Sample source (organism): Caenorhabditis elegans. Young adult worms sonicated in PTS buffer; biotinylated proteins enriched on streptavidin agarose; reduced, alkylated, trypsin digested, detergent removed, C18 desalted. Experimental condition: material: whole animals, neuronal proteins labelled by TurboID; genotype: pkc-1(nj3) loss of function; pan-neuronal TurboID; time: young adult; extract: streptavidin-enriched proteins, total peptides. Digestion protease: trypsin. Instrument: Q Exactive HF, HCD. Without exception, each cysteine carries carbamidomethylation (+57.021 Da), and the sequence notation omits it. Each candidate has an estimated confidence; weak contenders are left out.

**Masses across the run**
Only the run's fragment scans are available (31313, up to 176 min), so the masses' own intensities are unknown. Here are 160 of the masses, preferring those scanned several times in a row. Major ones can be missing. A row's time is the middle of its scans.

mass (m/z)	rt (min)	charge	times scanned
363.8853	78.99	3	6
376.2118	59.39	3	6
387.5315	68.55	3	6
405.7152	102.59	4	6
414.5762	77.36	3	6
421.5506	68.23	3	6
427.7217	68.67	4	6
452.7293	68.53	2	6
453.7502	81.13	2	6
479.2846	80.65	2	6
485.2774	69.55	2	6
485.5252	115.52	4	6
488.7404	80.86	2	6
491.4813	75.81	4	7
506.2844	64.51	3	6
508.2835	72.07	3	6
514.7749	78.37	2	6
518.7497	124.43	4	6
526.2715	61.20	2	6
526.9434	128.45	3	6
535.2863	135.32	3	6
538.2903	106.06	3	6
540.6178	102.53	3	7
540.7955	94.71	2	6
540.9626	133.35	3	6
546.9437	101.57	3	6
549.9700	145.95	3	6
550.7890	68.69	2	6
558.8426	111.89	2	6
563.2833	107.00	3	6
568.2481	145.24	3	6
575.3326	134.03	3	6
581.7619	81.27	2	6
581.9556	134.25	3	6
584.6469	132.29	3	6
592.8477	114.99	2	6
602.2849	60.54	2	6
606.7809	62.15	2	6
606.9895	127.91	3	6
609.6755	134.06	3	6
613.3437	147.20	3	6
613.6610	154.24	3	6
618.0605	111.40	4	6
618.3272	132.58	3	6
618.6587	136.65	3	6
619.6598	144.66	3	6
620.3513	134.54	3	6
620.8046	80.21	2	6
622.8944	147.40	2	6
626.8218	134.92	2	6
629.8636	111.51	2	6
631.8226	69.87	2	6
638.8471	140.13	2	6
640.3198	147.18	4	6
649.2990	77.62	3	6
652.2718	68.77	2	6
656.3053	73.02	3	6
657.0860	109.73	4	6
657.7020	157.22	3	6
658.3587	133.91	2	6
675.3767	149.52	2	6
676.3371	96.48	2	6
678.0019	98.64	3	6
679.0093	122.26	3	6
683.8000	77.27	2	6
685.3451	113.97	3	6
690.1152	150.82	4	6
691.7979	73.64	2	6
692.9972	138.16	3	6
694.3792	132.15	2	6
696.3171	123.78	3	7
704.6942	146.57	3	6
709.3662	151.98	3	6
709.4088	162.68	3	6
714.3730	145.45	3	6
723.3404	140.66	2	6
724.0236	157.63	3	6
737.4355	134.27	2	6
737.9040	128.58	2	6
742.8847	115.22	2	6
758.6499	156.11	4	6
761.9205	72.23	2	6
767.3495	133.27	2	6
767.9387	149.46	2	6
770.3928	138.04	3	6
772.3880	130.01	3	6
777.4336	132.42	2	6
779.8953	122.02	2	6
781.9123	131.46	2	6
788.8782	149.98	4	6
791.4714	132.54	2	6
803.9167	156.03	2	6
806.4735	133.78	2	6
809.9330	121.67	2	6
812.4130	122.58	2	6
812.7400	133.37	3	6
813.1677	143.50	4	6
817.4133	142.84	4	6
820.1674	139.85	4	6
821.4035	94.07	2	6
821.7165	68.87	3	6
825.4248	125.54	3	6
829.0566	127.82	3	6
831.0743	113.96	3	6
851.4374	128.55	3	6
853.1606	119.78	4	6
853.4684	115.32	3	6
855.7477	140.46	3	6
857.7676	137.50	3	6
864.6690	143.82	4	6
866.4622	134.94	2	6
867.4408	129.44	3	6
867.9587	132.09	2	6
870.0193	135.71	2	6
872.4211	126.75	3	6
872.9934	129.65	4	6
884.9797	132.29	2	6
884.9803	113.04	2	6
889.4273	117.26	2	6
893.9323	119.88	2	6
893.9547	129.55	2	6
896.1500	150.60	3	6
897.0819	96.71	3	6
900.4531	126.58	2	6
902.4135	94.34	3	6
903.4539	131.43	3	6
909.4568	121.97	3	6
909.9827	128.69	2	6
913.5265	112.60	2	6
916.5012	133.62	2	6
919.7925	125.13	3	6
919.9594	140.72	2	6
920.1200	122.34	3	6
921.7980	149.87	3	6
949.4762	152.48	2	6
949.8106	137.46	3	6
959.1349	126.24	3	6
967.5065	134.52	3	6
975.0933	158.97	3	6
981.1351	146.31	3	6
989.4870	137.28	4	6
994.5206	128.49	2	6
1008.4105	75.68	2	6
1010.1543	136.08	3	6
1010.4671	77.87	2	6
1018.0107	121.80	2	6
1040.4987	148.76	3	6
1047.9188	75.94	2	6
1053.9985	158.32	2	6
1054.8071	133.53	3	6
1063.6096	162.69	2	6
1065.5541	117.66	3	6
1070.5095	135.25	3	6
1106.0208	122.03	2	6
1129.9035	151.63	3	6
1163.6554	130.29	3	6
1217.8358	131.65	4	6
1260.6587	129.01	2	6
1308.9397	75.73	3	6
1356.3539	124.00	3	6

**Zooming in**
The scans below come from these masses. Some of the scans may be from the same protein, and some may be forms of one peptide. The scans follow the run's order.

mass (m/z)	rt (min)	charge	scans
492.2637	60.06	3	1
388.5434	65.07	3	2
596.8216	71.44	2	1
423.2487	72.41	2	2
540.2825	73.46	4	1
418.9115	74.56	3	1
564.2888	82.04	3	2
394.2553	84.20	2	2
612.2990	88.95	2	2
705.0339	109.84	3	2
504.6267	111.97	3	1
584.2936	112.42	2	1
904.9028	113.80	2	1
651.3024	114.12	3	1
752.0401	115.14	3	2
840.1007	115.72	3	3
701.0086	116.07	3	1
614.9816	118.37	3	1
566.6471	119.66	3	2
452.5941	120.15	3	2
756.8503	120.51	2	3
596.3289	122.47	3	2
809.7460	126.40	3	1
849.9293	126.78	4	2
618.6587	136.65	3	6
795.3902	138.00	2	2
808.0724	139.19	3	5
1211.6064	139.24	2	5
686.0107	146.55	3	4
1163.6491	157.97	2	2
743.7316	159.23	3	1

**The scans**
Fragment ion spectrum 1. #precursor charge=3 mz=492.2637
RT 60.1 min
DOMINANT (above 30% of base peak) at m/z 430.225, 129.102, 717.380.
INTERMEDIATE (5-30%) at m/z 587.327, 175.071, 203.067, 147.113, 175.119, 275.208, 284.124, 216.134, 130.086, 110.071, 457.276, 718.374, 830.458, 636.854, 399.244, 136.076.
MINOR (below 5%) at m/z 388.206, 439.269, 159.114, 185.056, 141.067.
Potential peptides:
1. DSVGASKLPTEDKK [fairly confident]
From: Peptidase M20 dimerisation domain-containing protein (pes-9, O18000)
Ions assigned: 129.102 -> y1-H2O, 717.380 -> y6, 587.327 -> y11 2+, 175.071 -> a2, 203.067 -> b2, 147.113 -> y1, 275.208 -> y2, 284.124 -> b3-H2O, 216.134 -> internal SK, 130.086 -> y1-NH3, 830.458 -> y7, 636.854 -> y12 2+, 185.056 -> b2-H2O

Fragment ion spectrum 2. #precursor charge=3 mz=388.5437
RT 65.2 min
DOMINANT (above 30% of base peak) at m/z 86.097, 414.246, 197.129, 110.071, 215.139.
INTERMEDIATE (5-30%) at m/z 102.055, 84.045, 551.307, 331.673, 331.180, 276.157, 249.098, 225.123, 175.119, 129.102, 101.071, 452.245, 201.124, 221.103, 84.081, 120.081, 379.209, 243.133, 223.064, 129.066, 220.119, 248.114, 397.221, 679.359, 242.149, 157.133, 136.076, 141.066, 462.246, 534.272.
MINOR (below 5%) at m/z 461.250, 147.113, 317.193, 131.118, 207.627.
Potential peptides:
1. ELEIQHPAAR [confident]
From: T-complex protein 1 subunit theta (cct-8, Q9N358)
Ions assigned: 86.097 -> L/I immonium, 414.246 -> y4, 110.071 -> H immonium, 215.139 -> a2, 102.055 -> a1, 84.045 -> E-H2O immonium, 551.307 -> y5, 331.673 -> y6-NH3 2+, 276.157 -> y5 2+, 225.123 -> b2-H2O, 175.119 -> y1, 101.071 -> Q immonium, 452.245 -> y8-H2O 2+, 379.209 -> internal IQH, 243.133 -> b2, 397.221 -> y4-NH3, 679.359 -> y6, 242.149 -> internal IQ, 534.272 -> y5-NH3, 461.250 -> y8 2+, 317.193 -> y3, 207.627 -> y4 2+

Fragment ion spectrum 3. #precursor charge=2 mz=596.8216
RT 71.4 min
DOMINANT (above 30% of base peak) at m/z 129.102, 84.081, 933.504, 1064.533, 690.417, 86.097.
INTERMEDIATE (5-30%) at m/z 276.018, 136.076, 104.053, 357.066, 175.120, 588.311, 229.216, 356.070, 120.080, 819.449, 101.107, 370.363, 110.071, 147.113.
Potential peptides:
1. KMNESITTLR [confident]
From: Intermediate filament protein ifb-2 (ifb-2, Q19286)
Ions assigned: 84.081 -> K-NH3 immonium, 933.504 -> y8, 690.417 -> y6, 86.097 -> L/I immonium, 104.053 -> M immonium, 175.120 -> y1, 588.311 -> p-NH3 2+, 101.107 -> a1

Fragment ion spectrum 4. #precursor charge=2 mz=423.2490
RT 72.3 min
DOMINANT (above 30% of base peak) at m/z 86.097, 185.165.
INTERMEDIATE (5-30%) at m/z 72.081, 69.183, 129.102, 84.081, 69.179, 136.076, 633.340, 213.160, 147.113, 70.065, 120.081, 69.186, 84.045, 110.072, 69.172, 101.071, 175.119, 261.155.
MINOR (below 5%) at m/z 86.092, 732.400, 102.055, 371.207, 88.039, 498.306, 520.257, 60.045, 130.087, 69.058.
Potential peptides:
1. IVLMQGGK [fairly confident]
From: Synaptotagmin-1 (snt-1, P34693)
Ions assigned: 86.097 -> L/I immonium, 185.165 -> a2, 72.081 -> V immonium, 129.102 -> y1-H2O, 84.081 -> K-NH3 immonium, 633.340 -> y6, 213.160 -> b2, 147.113 -> y1, 84.045 -> Q-NH3 immonium, 101.071 -> Q immonium, 261.155 -> y3, 732.400 -> y7, 371.207 -> y4-H2O, 520.257 -> y5, 130.087 -> y1-NH3

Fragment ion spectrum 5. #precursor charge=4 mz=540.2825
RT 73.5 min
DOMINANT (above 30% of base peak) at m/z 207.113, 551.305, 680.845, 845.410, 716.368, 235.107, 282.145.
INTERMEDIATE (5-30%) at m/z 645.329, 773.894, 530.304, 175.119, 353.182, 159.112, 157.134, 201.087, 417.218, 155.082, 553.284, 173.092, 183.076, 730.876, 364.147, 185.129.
Potential peptides:
1. EAVAIQSVSGDPSKRDETIR [fairly confident]
From: Peptidase M20 dimerisation domain-containing protein (pes-9, O18000)
Ions assigned: 551.305 -> y9 2+, 680.845 -> y12 2+, 282.145 -> b3-H2O, 773.894 -> y14 2+, 175.119 -> y1, 353.182 -> b4-H2O, 157.134 -> internal AI-CO, 201.087 -> b2, 173.092 -> a2, 183.076 -> b2-H2O, 185.129 -> internal AI
Likely interfering peptide: SFEADINQR [z=2] - 235.107 -> b2, 417.218 -> y3, 530.304 -> y4, 645.329 -> y5, 716.368 -> y6, 845.410 -> y7

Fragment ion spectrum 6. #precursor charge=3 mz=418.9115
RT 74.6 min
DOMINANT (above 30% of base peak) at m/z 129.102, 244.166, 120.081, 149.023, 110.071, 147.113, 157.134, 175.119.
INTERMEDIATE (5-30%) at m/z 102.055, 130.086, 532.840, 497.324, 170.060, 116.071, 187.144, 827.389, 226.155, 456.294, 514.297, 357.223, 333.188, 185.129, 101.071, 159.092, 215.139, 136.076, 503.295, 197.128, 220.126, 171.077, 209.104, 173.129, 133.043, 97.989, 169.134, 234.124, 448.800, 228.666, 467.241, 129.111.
Potential peptides:
1. KFAHALETLPK [tentative]
From: T-complex protein 1 subunit theta (cct-8, Q9N358), if the peptide is right
Ions assigned: 129.102 -> y1-H2O, 244.166 -> y2, 120.081 -> F immonium, 110.071 -> H immonium, 147.113 -> y1, 102.055 -> E immonium, 130.086 -> y1-NH3, 226.155 -> y2-H2O, 234.124 -> b4-NH3 2+, 467.241 -> b4-NH3

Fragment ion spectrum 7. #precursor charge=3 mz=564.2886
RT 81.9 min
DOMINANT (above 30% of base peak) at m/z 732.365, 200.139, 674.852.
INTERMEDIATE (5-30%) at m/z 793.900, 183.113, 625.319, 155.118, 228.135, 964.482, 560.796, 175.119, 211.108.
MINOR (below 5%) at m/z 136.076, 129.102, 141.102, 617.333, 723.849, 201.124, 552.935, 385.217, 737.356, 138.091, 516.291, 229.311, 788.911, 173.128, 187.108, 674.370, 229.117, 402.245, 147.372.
Potential peptides:
1. NLDVERPSYTNLNR [confident]
From: Tubulin alpha-2 chain (tba-2, P34690)
Ions assigned: 732.365 -> y12 2+, 200.139 -> a2, 674.852 -> y11 2+, 625.319 -> y10 2+, 228.135 -> b2, 964.482 -> y8, 560.796 -> y9 2+, 175.119 -> y1, 211.108 -> b2-NH3, 136.076 -> Y immonium, 617.333 -> y5, 723.849 -> y12-NH3 2+, 201.124 -> internal LD-CO, 385.217 -> y3-NH3, 516.291 -> y4, 788.911 -> y13 2+, 229.117 -> internal LD, 402.245 -> y3

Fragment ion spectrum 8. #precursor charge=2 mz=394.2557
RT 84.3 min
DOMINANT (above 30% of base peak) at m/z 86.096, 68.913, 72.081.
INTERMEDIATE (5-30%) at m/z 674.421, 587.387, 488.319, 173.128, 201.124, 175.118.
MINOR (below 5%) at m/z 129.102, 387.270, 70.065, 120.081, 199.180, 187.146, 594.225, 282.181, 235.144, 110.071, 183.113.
Potential peptides:
1. LSVTLVR [confident]
From: Probable clathrin heavy chain 1 (chc-1, P34574)
Ions assigned: 86.096 -> L/I immonium, 72.081 -> V immonium, 674.421 -> y6, 587.387 -> y5, 488.319 -> y4, 173.128 -> a2, 201.124 -> b2, 175.118 -> y1, 387.270 -> y3, 282.181 -> b3-H2O, 183.113 -> b2-H2O

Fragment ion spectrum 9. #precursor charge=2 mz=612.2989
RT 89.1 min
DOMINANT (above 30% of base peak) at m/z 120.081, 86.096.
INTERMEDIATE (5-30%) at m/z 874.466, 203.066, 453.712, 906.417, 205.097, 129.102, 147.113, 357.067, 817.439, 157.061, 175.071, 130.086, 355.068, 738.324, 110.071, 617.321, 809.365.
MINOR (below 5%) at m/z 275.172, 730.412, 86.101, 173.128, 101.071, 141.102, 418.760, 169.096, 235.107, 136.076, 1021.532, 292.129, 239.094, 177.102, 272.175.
Potential peptides:
1. SDFGSLDNLQK [confident]
From: Superoxide dismutase [Mn] 1, mitochondrial (sod-2, P31161)
Ions assigned: 120.081 -> F immonium, 86.096 -> L/I immonium, 874.466 -> y8, 203.066 -> b2, 205.097 -> internal FG, 129.102 -> y1-H2O, 147.113 -> y1, 817.439 -> y7, 175.071 -> a2, 130.086 -> y1-NH3, 617.321 -> y5, 275.172 -> y2, 730.412 -> y6, 101.071 -> Q immonium, 1021.532 -> y9, 292.129 -> internal FGS, 177.102 -> internal FG-CO

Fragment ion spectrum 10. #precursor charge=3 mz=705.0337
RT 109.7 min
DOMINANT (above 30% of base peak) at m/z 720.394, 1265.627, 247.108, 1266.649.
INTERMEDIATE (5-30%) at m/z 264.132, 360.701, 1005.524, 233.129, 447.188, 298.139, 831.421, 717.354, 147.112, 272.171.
Potential peptides:
1. QYESVKIPYGEVPAEYLK [tentative]
From: ATP synthase subunit d, mitochondrial (atp-5, Q17763), if the peptide is right
Ions assigned: 720.394 -> y6, 1265.627 -> y11, 264.132 -> a2, 360.701 -> y6 2+, 1005.524 -> y9, 447.188 -> internal PYGE, 298.139 -> internal PAE, 831.421 -> b7-NH3, 717.354 -> b6-H2O, 147.112 -> y1

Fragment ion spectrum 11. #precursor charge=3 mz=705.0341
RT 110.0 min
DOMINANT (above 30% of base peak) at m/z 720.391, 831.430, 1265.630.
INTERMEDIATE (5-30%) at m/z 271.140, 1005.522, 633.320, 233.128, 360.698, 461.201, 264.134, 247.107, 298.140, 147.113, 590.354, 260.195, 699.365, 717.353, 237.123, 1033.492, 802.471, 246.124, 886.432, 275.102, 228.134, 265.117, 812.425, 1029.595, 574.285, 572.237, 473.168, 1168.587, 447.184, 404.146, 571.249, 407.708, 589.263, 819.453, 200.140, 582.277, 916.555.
Potential peptides:
1. QYESVKIPYGEVPAEYLK [fairly confident]
From: ATP synthase subunit d, mitochondrial (atp-5, Q17763)
Ions assigned: 720.391 -> y6, 831.430 -> b7-NH3, 1265.630 -> y11, 1005.522 -> y9, 633.320 -> y11 2+, 360.698 -> y6 2+, 461.201 -> internal PAEY, 264.134 -> a2, 298.140 -> internal PAE, 147.113 -> y1, 260.195 -> y2, 699.365 -> p-NH3 3+, 717.353 -> b6-H2O, 275.102 -> b2-NH3, 574.285 -> b10-H2O 2+, 1168.587 -> y10, 447.184 -> internal PYGE, 404.146 -> b3-NH3, 589.263 -> b5-H2O, 819.453 -> y7

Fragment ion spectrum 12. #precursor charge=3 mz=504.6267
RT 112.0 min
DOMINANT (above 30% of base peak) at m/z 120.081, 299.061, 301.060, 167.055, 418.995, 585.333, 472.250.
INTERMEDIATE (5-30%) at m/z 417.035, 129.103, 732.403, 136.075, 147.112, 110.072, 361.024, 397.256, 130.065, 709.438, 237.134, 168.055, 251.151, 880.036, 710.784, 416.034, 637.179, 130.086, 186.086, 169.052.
Potential peptides:
1. RSLDLFANVVHIK [confident]
From: Probable isocitrate dehydrogenase [NAD] subunit beta, mitochondrial (idhb-1, Q93353)
Ions assigned: 120.081 -> F immonium, 585.333 -> b5, 472.250 -> b4, 129.103 -> y1-H2O, 732.403 -> b6, 147.112 -> y1, 110.072 -> H immonium, 397.256 -> y3, 709.438 -> y6, 237.134 -> internal VH, 251.151 -> internal HI, 130.086 -> y1-NH3, 186.086 -> internal AN

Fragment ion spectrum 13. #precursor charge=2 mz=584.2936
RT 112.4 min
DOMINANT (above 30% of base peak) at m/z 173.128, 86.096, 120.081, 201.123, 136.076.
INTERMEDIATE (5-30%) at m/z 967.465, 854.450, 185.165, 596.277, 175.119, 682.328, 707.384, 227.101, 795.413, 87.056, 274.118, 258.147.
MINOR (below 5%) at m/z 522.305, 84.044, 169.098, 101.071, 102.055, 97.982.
Potential peptides:
1. SLGDICFSLR [confident]
From: Synaptotagmin-1 (snt-1, P34693)
Ions assigned: 173.128 -> a2, 86.096 -> L/I immonium, 120.081 -> F immonium, 201.123 -> b2, 967.465 -> y8, 175.119 -> y1, 682.328 -> y5, 795.413 -> y6, 258.147 -> b3, 522.305 -> y4

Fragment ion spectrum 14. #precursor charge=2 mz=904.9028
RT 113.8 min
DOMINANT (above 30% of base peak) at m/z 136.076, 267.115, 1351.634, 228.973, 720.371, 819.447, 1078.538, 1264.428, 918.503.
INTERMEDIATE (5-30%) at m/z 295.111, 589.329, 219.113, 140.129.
Potential peptides:
1. YMYGSECVVMSDIVR [confident]
From: L-threonine 3-dehydrogenase, mitochondrial (CELE_F08F3.4, Q22945)
Ions assigned: 136.076 -> Y immonium, 267.115 -> a2, 1351.634 -> y12, 720.371 -> y6, 819.447 -> y7, 1078.538 -> y9, 918.503 -> y8, 295.111 -> b2, 589.329 -> y5

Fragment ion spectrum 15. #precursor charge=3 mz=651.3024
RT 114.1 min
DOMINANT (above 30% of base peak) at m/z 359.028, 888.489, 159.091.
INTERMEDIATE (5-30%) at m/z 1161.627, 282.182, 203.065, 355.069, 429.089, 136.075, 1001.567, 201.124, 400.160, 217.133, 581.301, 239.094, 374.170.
Potential peptides:
1. SDGWDTEPFELVEKDGK [tentative]
From: Peptidase M20 dimerisation domain-containing protein (pes-9, O18000), if the peptide is right
Ions assigned: 159.091 -> W immonium, 1161.627 -> y10, 203.065 -> b2, 581.301 -> y10 2+, 374.170 -> internal EPF

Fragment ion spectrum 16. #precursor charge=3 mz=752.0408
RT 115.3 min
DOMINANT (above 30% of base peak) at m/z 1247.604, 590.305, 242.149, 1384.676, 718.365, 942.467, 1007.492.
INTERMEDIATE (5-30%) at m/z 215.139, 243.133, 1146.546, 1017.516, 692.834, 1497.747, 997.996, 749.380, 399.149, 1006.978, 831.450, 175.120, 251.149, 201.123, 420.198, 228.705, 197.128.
Potential peptides:
1. GAIEESAVLHTEGELQGLNMR [confident]
From: Probable isocitrate dehydrogenase [NAD] subunit beta, mitochondrial (idhb-1, Q93353)
Ions assigned: 1247.604 -> y11, 590.305 -> y5, 242.149 -> b3, 1384.676 -> y12, 718.365 -> y6, 942.467 -> y17 2+, 215.139 -> internal IE-CO, 243.133 -> internal IE, 1146.546 -> y10, 1017.516 -> y9, 692.834 -> y12 2+, 1497.747 -> y13, 997.996 -> y18-H2O 2+, 749.380 -> y13 2+, 1006.978 -> y18 2+, 831.450 -> y7, 175.120 -> y1, 251.149 -> internal LH, 420.198 -> y3

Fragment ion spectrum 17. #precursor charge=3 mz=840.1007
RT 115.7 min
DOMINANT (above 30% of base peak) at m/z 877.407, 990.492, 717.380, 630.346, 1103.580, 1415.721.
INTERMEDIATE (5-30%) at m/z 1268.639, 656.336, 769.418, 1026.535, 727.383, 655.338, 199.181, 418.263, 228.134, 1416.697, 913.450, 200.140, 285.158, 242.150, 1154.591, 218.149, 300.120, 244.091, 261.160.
Potential peptides:
1. LKGIEENELQGGFIICSPDSLAK [confident]
From: Tr-type G domain-containing protein (erfa-3, O45622)
Ions assigned: 877.407 -> y8, 990.492 -> y9, 717.380 -> y7, 630.346 -> y6, 1103.580 -> y10, 1415.721 -> b13, 1268.639 -> b12, 1026.535 -> b9, 418.263 -> y4, 913.450 -> b8, 200.140 -> y2-H2O, 242.150 -> internal LQ, 1154.591 -> b10, 218.149 -> y2, 300.120 -> internal SPD, 244.091 -> internal EN, 261.160 -> internal FI

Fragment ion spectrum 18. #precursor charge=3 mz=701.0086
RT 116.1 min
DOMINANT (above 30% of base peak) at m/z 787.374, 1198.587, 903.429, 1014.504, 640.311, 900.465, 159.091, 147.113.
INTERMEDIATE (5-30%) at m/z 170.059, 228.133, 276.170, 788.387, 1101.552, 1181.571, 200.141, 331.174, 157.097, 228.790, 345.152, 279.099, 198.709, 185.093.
Potential peptides:
1. FKVDGNQNPSNLFCFSVK [confident]
From: Probable clathrin heavy chain 1 (chc-1, P34574)
Ions assigned: 787.374 -> y6, 1198.587 -> y10, 903.429 -> b8, 1014.504 -> y8, 640.311 -> y5, 900.465 -> y7, 147.113 -> y1, 228.133 -> internal NL, 276.170 -> b2, 1101.552 -> y9, 1181.571 -> y10-NH3, 200.141 -> internal NL-CO, 331.174 -> b6 2+, 157.097 -> internal PS-CO, 185.093 -> internal PS

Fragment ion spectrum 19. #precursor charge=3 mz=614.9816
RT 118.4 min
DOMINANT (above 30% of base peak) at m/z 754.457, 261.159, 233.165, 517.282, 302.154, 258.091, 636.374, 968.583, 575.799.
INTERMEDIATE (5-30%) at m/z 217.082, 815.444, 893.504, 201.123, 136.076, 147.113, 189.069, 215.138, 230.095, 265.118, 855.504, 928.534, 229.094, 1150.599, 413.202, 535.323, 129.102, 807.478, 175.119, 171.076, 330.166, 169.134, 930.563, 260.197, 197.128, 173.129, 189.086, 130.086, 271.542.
Potential peptides:
1. TDITYVPCSGLTGAFIK [confident]
From: Tr-type G domain-containing protein (erfa-3, O45622)
Ions assigned: 636.374 -> y6, 575.799 -> y11 2+, 217.082 -> b2, 893.504 -> y9, 136.076 -> Y immonium, 147.113 -> y1, 1150.599 -> y11, 413.202 -> b4-H2O, 535.323 -> y5, 129.102 -> y1-H2O, 330.166 -> b3, 260.197 -> y2, 189.086 -> a2, 130.086 -> y1-NH3

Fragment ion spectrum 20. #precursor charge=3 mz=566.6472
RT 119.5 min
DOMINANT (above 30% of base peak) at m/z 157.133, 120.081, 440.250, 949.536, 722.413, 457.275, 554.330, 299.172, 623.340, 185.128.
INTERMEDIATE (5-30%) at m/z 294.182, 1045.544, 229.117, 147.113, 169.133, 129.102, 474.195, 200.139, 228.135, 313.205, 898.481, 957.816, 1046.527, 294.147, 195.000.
Potential peptides:
1. KTLNPVFNETFIFK [fairly confident]
From: Synaptotagmin-1 (snt-1, P34693)
Ions assigned: 120.081 -> F immonium, 440.250 -> b4-NH3, 457.275 -> b4, 554.330 -> b5, 294.182 -> y2, 1045.544 -> y8, 147.113 -> y1, 129.102 -> y1-H2O, 200.139 -> internal LN-CO, 228.135 -> internal LN, 898.481 -> y7
Likely interfering peptide: ALNLVEAYLK [z=2] - 185.128 -> b2, 299.172 -> b3, 623.340 -> y5, 722.413 -> y6, 949.536 -> y8

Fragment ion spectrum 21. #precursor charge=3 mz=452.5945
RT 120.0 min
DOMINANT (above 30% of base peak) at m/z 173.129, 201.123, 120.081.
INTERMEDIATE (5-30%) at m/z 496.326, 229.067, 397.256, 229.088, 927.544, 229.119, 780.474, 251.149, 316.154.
Potential peptides:
1. SLDLFANVVHIK [confident]
From: Probable isocitrate dehydrogenase [NAD] subunit beta, mitochondrial (idhb-1, Q93353)
Ions assigned: 173.129 -> a2, 201.123 -> b2, 120.081 -> F immonium, 496.326 -> y4, 397.256 -> y3, 927.544 -> y8, 229.119 -> internal LD, 780.474 -> y7, 251.149 -> internal HI, 316.154 -> b3

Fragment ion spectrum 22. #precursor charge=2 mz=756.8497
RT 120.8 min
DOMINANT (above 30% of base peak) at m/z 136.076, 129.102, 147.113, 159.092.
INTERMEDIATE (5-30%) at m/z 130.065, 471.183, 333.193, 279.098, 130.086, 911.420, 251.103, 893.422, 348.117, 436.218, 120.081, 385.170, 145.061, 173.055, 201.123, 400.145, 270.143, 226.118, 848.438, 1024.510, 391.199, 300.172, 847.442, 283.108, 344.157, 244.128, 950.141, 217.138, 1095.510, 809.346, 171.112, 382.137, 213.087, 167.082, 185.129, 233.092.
Potential peptides: no reliable match

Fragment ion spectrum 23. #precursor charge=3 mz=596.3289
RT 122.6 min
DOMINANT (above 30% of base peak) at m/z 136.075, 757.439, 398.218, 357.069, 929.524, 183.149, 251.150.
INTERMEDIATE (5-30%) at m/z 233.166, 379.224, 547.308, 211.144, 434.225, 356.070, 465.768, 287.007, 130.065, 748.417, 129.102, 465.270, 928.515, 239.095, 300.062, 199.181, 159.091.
Potential peptides:
1. IHFPLASYTPLISAEK [fairly confident]
From: a variant or close relative of Tubulin alpha-2 chain (tba-2, P34690)
Ions assigned: 136.075 -> Y immonium, 757.439 -> y7, 398.218 -> b3, 183.149 -> internal PL-CO, 251.150 -> b2, 379.224 -> y7 2+, 547.308 -> y5, 211.144 -> internal PL, 434.225 -> y4, 748.417 -> b7-H2O, 129.102 -> y1-H2O

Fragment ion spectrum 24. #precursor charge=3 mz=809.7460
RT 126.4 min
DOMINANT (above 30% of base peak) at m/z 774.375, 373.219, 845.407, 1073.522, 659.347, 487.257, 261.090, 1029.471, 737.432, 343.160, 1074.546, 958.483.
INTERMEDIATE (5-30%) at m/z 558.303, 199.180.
Potential peptides:
1. EMIGDQQQVVIIDLADTANPTR [fairly confident]
From: Probable clathrin heavy chain 1 (chc-1, P34574)
Ions assigned: 774.375 -> y7, 373.219 -> y3, 845.407 -> y8, 1073.522 -> y10, 659.347 -> y6, 487.257 -> y4, 261.090 -> b2, 1029.471 -> b9, 958.483 -> y9, 558.303 -> y5

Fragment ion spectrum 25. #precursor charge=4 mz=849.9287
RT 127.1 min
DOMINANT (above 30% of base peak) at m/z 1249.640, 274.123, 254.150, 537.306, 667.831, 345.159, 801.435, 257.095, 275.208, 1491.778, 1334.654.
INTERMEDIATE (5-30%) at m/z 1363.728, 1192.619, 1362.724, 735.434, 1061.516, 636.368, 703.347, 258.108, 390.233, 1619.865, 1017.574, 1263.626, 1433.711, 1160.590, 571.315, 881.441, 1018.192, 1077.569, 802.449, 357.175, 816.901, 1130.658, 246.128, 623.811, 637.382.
Potential peptides:
1. ICAPAVNLLGHCDSVAVQEIGDENVVVFDKK [fairly confident]
From: T-complex protein 1 subunit theta (cct-8, Q9N358)
Ions assigned: 1249.640 -> y11, 274.123 -> b2, 537.306 -> y4, 345.159 -> b3, 275.208 -> y2, 1491.778 -> y13, 1363.728 -> y12 isotope, 1192.619 -> y10, 1362.724 -> y12, 735.434 -> y6, 636.368 -> y5, 258.108 -> internal QE, 390.233 -> y3, 1433.711 -> y26-H2O 2+, 1018.192 -> y28 3+, 357.175 -> internal VQE, 246.128 -> a2

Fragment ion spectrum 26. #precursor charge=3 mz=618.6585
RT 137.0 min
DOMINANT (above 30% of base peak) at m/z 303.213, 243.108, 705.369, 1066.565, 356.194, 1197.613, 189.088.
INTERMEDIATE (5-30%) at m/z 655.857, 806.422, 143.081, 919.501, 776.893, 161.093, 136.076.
Potential peptides:
1. STIGGQLMFLTGMVDKR [confident]
From: Tr-type G domain-containing protein (erfa-3, O45622)
Ions assigned: 303.213 -> y2, 243.108 -> internal GGQ, 705.369 -> y6, 1066.565 -> y9, 356.194 -> internal IGGQ, 1197.613 -> y10, 189.088 -> b2, 655.857 -> y11 2+, 806.422 -> y7, 919.501 -> y8, 776.893 -> y14 2+, 161.093 -> a2

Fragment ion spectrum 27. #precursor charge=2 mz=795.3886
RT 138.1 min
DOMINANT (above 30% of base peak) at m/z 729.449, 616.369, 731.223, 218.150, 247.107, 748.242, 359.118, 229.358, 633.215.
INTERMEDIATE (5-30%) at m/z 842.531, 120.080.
Potential peptides:
1. (-17.03)-QYDNEDIIADLVAK [fairly confident]
From: T-complex protein 1 subunit theta (cct-8, Q9N358)
Ions assigned: 729.449 -> y7, 616.369 -> y6, 731.223 -> b6-NH3, 218.150 -> y2, 247.107 -> a2, 748.242 -> b6, 359.118 -> internal DNE, 633.215 -> b5, 842.531 -> y8

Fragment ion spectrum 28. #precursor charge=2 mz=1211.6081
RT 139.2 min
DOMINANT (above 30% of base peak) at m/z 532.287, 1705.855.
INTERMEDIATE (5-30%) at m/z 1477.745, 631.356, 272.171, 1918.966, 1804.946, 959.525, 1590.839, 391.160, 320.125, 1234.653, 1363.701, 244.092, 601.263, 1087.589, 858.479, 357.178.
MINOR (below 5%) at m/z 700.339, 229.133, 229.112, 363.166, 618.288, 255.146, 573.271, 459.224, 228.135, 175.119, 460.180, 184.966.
Potential peptides:
1. FDGALNVDLNEFQTNLVPYPR [confident]
From: Tubulin alpha-2 chain (tba-2, P34690) (or a close relative)
Ions assigned: 532.287 -> y4, 1705.855 -> y14, 1477.745 -> y12, 631.356 -> y5, 272.171 -> y2, 1918.966 -> y16, 959.525 -> y8, 1590.839 -> y13, 391.160 -> b4, 320.125 -> b3, 1234.653 -> y10, 1363.701 -> y11, 244.092 -> internal NE, 601.263 -> b6-NH3, 1087.589 -> y9, 858.479 -> y7, 357.178 -> internal LNE, 363.166 -> a4, 618.288 -> b6, 255.146 -> y2-NH3, 228.135 -> internal LN, 175.119 -> y1

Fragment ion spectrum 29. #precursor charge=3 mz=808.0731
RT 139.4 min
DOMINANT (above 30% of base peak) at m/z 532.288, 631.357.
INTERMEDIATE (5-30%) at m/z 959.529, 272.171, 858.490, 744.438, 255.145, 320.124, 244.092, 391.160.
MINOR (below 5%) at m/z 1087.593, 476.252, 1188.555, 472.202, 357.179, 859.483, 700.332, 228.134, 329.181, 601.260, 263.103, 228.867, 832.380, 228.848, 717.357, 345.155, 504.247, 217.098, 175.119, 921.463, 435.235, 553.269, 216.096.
Same neutral mass as scan 28, in a different charge state and at about the same time. The peaks in common include that scan's b4, y1, y2, y4, y5, y7, y8 and y9.
Potential peptides:
1. FDGALNVDLNEFQTNLVPYPR [confident]
From: Tubulin alpha-2 chain (tba-2, P34690) (or a close relative)
Ions assigned: 532.288 -> y4, 631.357 -> y5, 959.529 -> y8, 272.171 -> y2, 858.490 -> y7, 744.438 -> y6, 255.145 -> y2-NH3, 320.124 -> b3, 244.092 -> internal NE, 391.160 -> b4, 1087.593 -> y9, 476.252 -> a5, 1188.555 -> b11, 472.202 -> internal DLNE, 357.179 -> internal LNE, 700.332 -> b7-NH3, 228.134 -> internal LN, 329.181 -> internal TNL, 601.260 -> b6-NH3, 263.103 -> b2, 832.380 -> b8, 717.357 -> b7, 504.247 -> b5, 175.119 -> y1, 435.235 -> y3, 216.096 -> internal TN

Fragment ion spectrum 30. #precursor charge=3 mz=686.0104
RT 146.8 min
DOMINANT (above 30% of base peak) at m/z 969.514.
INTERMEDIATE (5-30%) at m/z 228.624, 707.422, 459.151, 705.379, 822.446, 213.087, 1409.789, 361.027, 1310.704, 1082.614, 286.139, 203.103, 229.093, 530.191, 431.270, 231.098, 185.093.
Potential peptides:
1. ETMDAVVNNIFDLYAGKR [fairly confident]
From: T-complex protein 1 subunit theta (cct-8, Q9N358)
Ions assigned: 969.514 -> y8, 707.422 -> y6, 459.151 -> b4-H2O, 705.379 -> y12 2+, 822.446 -> y7, 213.087 -> b2-H2O, 1310.704 -> y11, 1082.614 -> y9, 286.139 -> internal DAV, 203.103 -> a2, 229.093 -> internal NN, 530.191 -> b5-H2O, 431.270 -> y4, 231.098 -> b2

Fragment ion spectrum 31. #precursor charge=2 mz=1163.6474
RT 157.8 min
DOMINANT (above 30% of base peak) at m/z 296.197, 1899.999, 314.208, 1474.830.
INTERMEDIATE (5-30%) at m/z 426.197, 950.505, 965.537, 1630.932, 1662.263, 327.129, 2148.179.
Potential peptides:
1. VTIIPGDGVGPELIYTVQDIVK [tentative]
From: Probable isocitrate dehydrogenase [NAD] subunit beta, mitochondrial (idhb-1, Q93353), if the peptide is right
Ions assigned: 296.197 -> b3-H2O, 1899.999 -> y18, 314.208 -> b3, 1474.830 -> y13, 426.197 -> internal PGDGV, 950.505 -> y18 2+, 965.537 -> y8, 1630.932 -> y15, 327.129 -> internal PGDG

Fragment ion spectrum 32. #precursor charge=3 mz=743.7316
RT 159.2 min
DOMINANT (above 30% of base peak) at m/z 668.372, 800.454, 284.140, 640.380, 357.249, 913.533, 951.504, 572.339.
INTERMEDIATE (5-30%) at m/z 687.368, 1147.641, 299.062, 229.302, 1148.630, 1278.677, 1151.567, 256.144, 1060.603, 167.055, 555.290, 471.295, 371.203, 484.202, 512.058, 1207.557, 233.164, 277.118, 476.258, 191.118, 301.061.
Potential peptides:
1. VRDPSIPWMSFLLDTNPLK [confident]
From: Vacuolar protein sorting-associated protein 13 (vps-13a, Q94010)
Ions assigned: 668.372 -> b6, 800.454 -> y7, 284.140 -> internal PW, 640.380 -> a6, 357.249 -> y3, 913.533 -> y8, 951.504 -> b8, 572.339 -> y5, 687.368 -> y6, 1147.641 -> y10, 1278.677 -> y11, 1151.567 -> b10-H2O, 256.144 -> internal PW-CO, 1060.603 -> y9, 555.290 -> b5, 471.295 -> y4, 371.203 -> b3, 476.258 -> b8 2+

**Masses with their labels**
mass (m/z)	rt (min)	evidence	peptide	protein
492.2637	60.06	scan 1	DSVGASKLPTEDKK	pes-9
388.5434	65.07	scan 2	ELEIQHPAAR	cct-8
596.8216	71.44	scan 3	KMNESITTLR	ifb-2
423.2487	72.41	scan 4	IVLMQGGK	snt-1
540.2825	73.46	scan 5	EAVAIQSVSGDPSKRDETIR	pes-9
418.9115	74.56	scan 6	KFAHALETLPK (uncertain)	cct-8, if the peptide is right
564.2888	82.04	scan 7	NLDVERPSYTNLNR	tba-2
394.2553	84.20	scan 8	LSVTLVR	chc-1
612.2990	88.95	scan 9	SDFGSLDNLQK	sod-2
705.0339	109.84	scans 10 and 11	QYESVKIPYGEVPAEYLK	atp-5
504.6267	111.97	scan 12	RSLDLFANVVHIK	idhb-1
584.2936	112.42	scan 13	SLGDICFSLR	snt-1
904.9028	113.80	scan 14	YMYGSECVVMSDIVR	L-threonine 3-dehydrogenase, mitochondrial (Q22945)
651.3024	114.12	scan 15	SDGWDTEPFELVEKDGK (uncertain)	pes-9, if the peptide is right
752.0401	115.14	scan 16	GAIEESAVLHTEGELQGLNMR	idhb-1
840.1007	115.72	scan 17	LKGIEENELQGGFIICSPDSLAK	erfa-3
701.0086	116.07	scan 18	FKVDGNQNPSNLFCFSVK	chc-1
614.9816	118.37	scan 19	TDITYVPCSGLTGAFIK	erfa-3
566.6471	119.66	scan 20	KTLNPVFNETFIFK	snt-1
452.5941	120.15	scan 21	SLDLFANVVHIK	idhb-1
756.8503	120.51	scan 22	unlabelled	-
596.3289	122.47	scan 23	IHFPLASYTPLISAEK	a variant or close relative of tba-2
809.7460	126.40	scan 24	EMIGDQQQVVIIDLADTANPTR	chc-1
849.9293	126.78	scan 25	ICAPAVNLLGHCDSVAVQEIGDENVVVFDKK	cct-8
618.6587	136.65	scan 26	STIGGQLMFLTGMVDKR	erfa-3
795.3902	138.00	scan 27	(-17.03)-QYDNEDIIADLVAK	cct-8
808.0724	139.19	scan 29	FDGALNVDLNEFQTNLVPYPR	tba-2 (or a close relative)
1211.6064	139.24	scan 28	FDGALNVDLNEFQTNLVPYPR	tba-2 (or a close relative)
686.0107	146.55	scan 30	ETMDAVVNNIFDLYAGKR	cct-8
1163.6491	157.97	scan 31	VTIIPGDGVGPELIYTVQDIVK (uncertain)	idhb-1, if the peptide is right
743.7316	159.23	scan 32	VRDPSIPWMSFLLDTNPLK	vps-13a

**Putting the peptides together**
- Scans 1 and 5: 2 peptides of Peptidase M20 dimerisation domain-containing protein (pes-9, O18000). These scans cover residues 25-44 and 289-302 of its 473 residues. Scan 15 may belong here too.
- Scans 2, 25, 27 and 30: 4 peptides of T-complex protein 1 subunit theta (cct-8, Q9N358). These scans cover residues 74-83, 171-184, 336-366 and 486-503 of its 548 residues. Scan 6 may belong here too.
- Scans 4, 13 and 20: 3 peptides of Synaptotagmin-1 (snt-1, P34693). These scans cover residues 218-231, 292-301 and 334-341 of its 441 residues.
- Scans 7, 23, 28 and 29: 3 peptides of Tubulin alpha-2 chain (tba-2, P34690) or of its close relatives.
- Scans 8, 18 and 24: 3 peptides of Probable clathrin heavy chain 1 (chc-1, P34574). These scans cover residues 40-61, 202-219 and 1229-1235 of its 1681 residues.
- Scans 12, 16 and 21: 3 peptides of Probable isocitrate dehydrogenase [NAD] subunit beta, mitochondrial (idhb-1, Q93353). These scans cover residues 107-127 and 130-142 of its 379 residues. Scan 31 may belong here too.
- Scans 17, 19 and 26: 3 peptides of Tr-type G domain-containing protein (erfa-3, O45622). These scans cover residues 123-139, 289-305 and 404-426 of its 532 residues.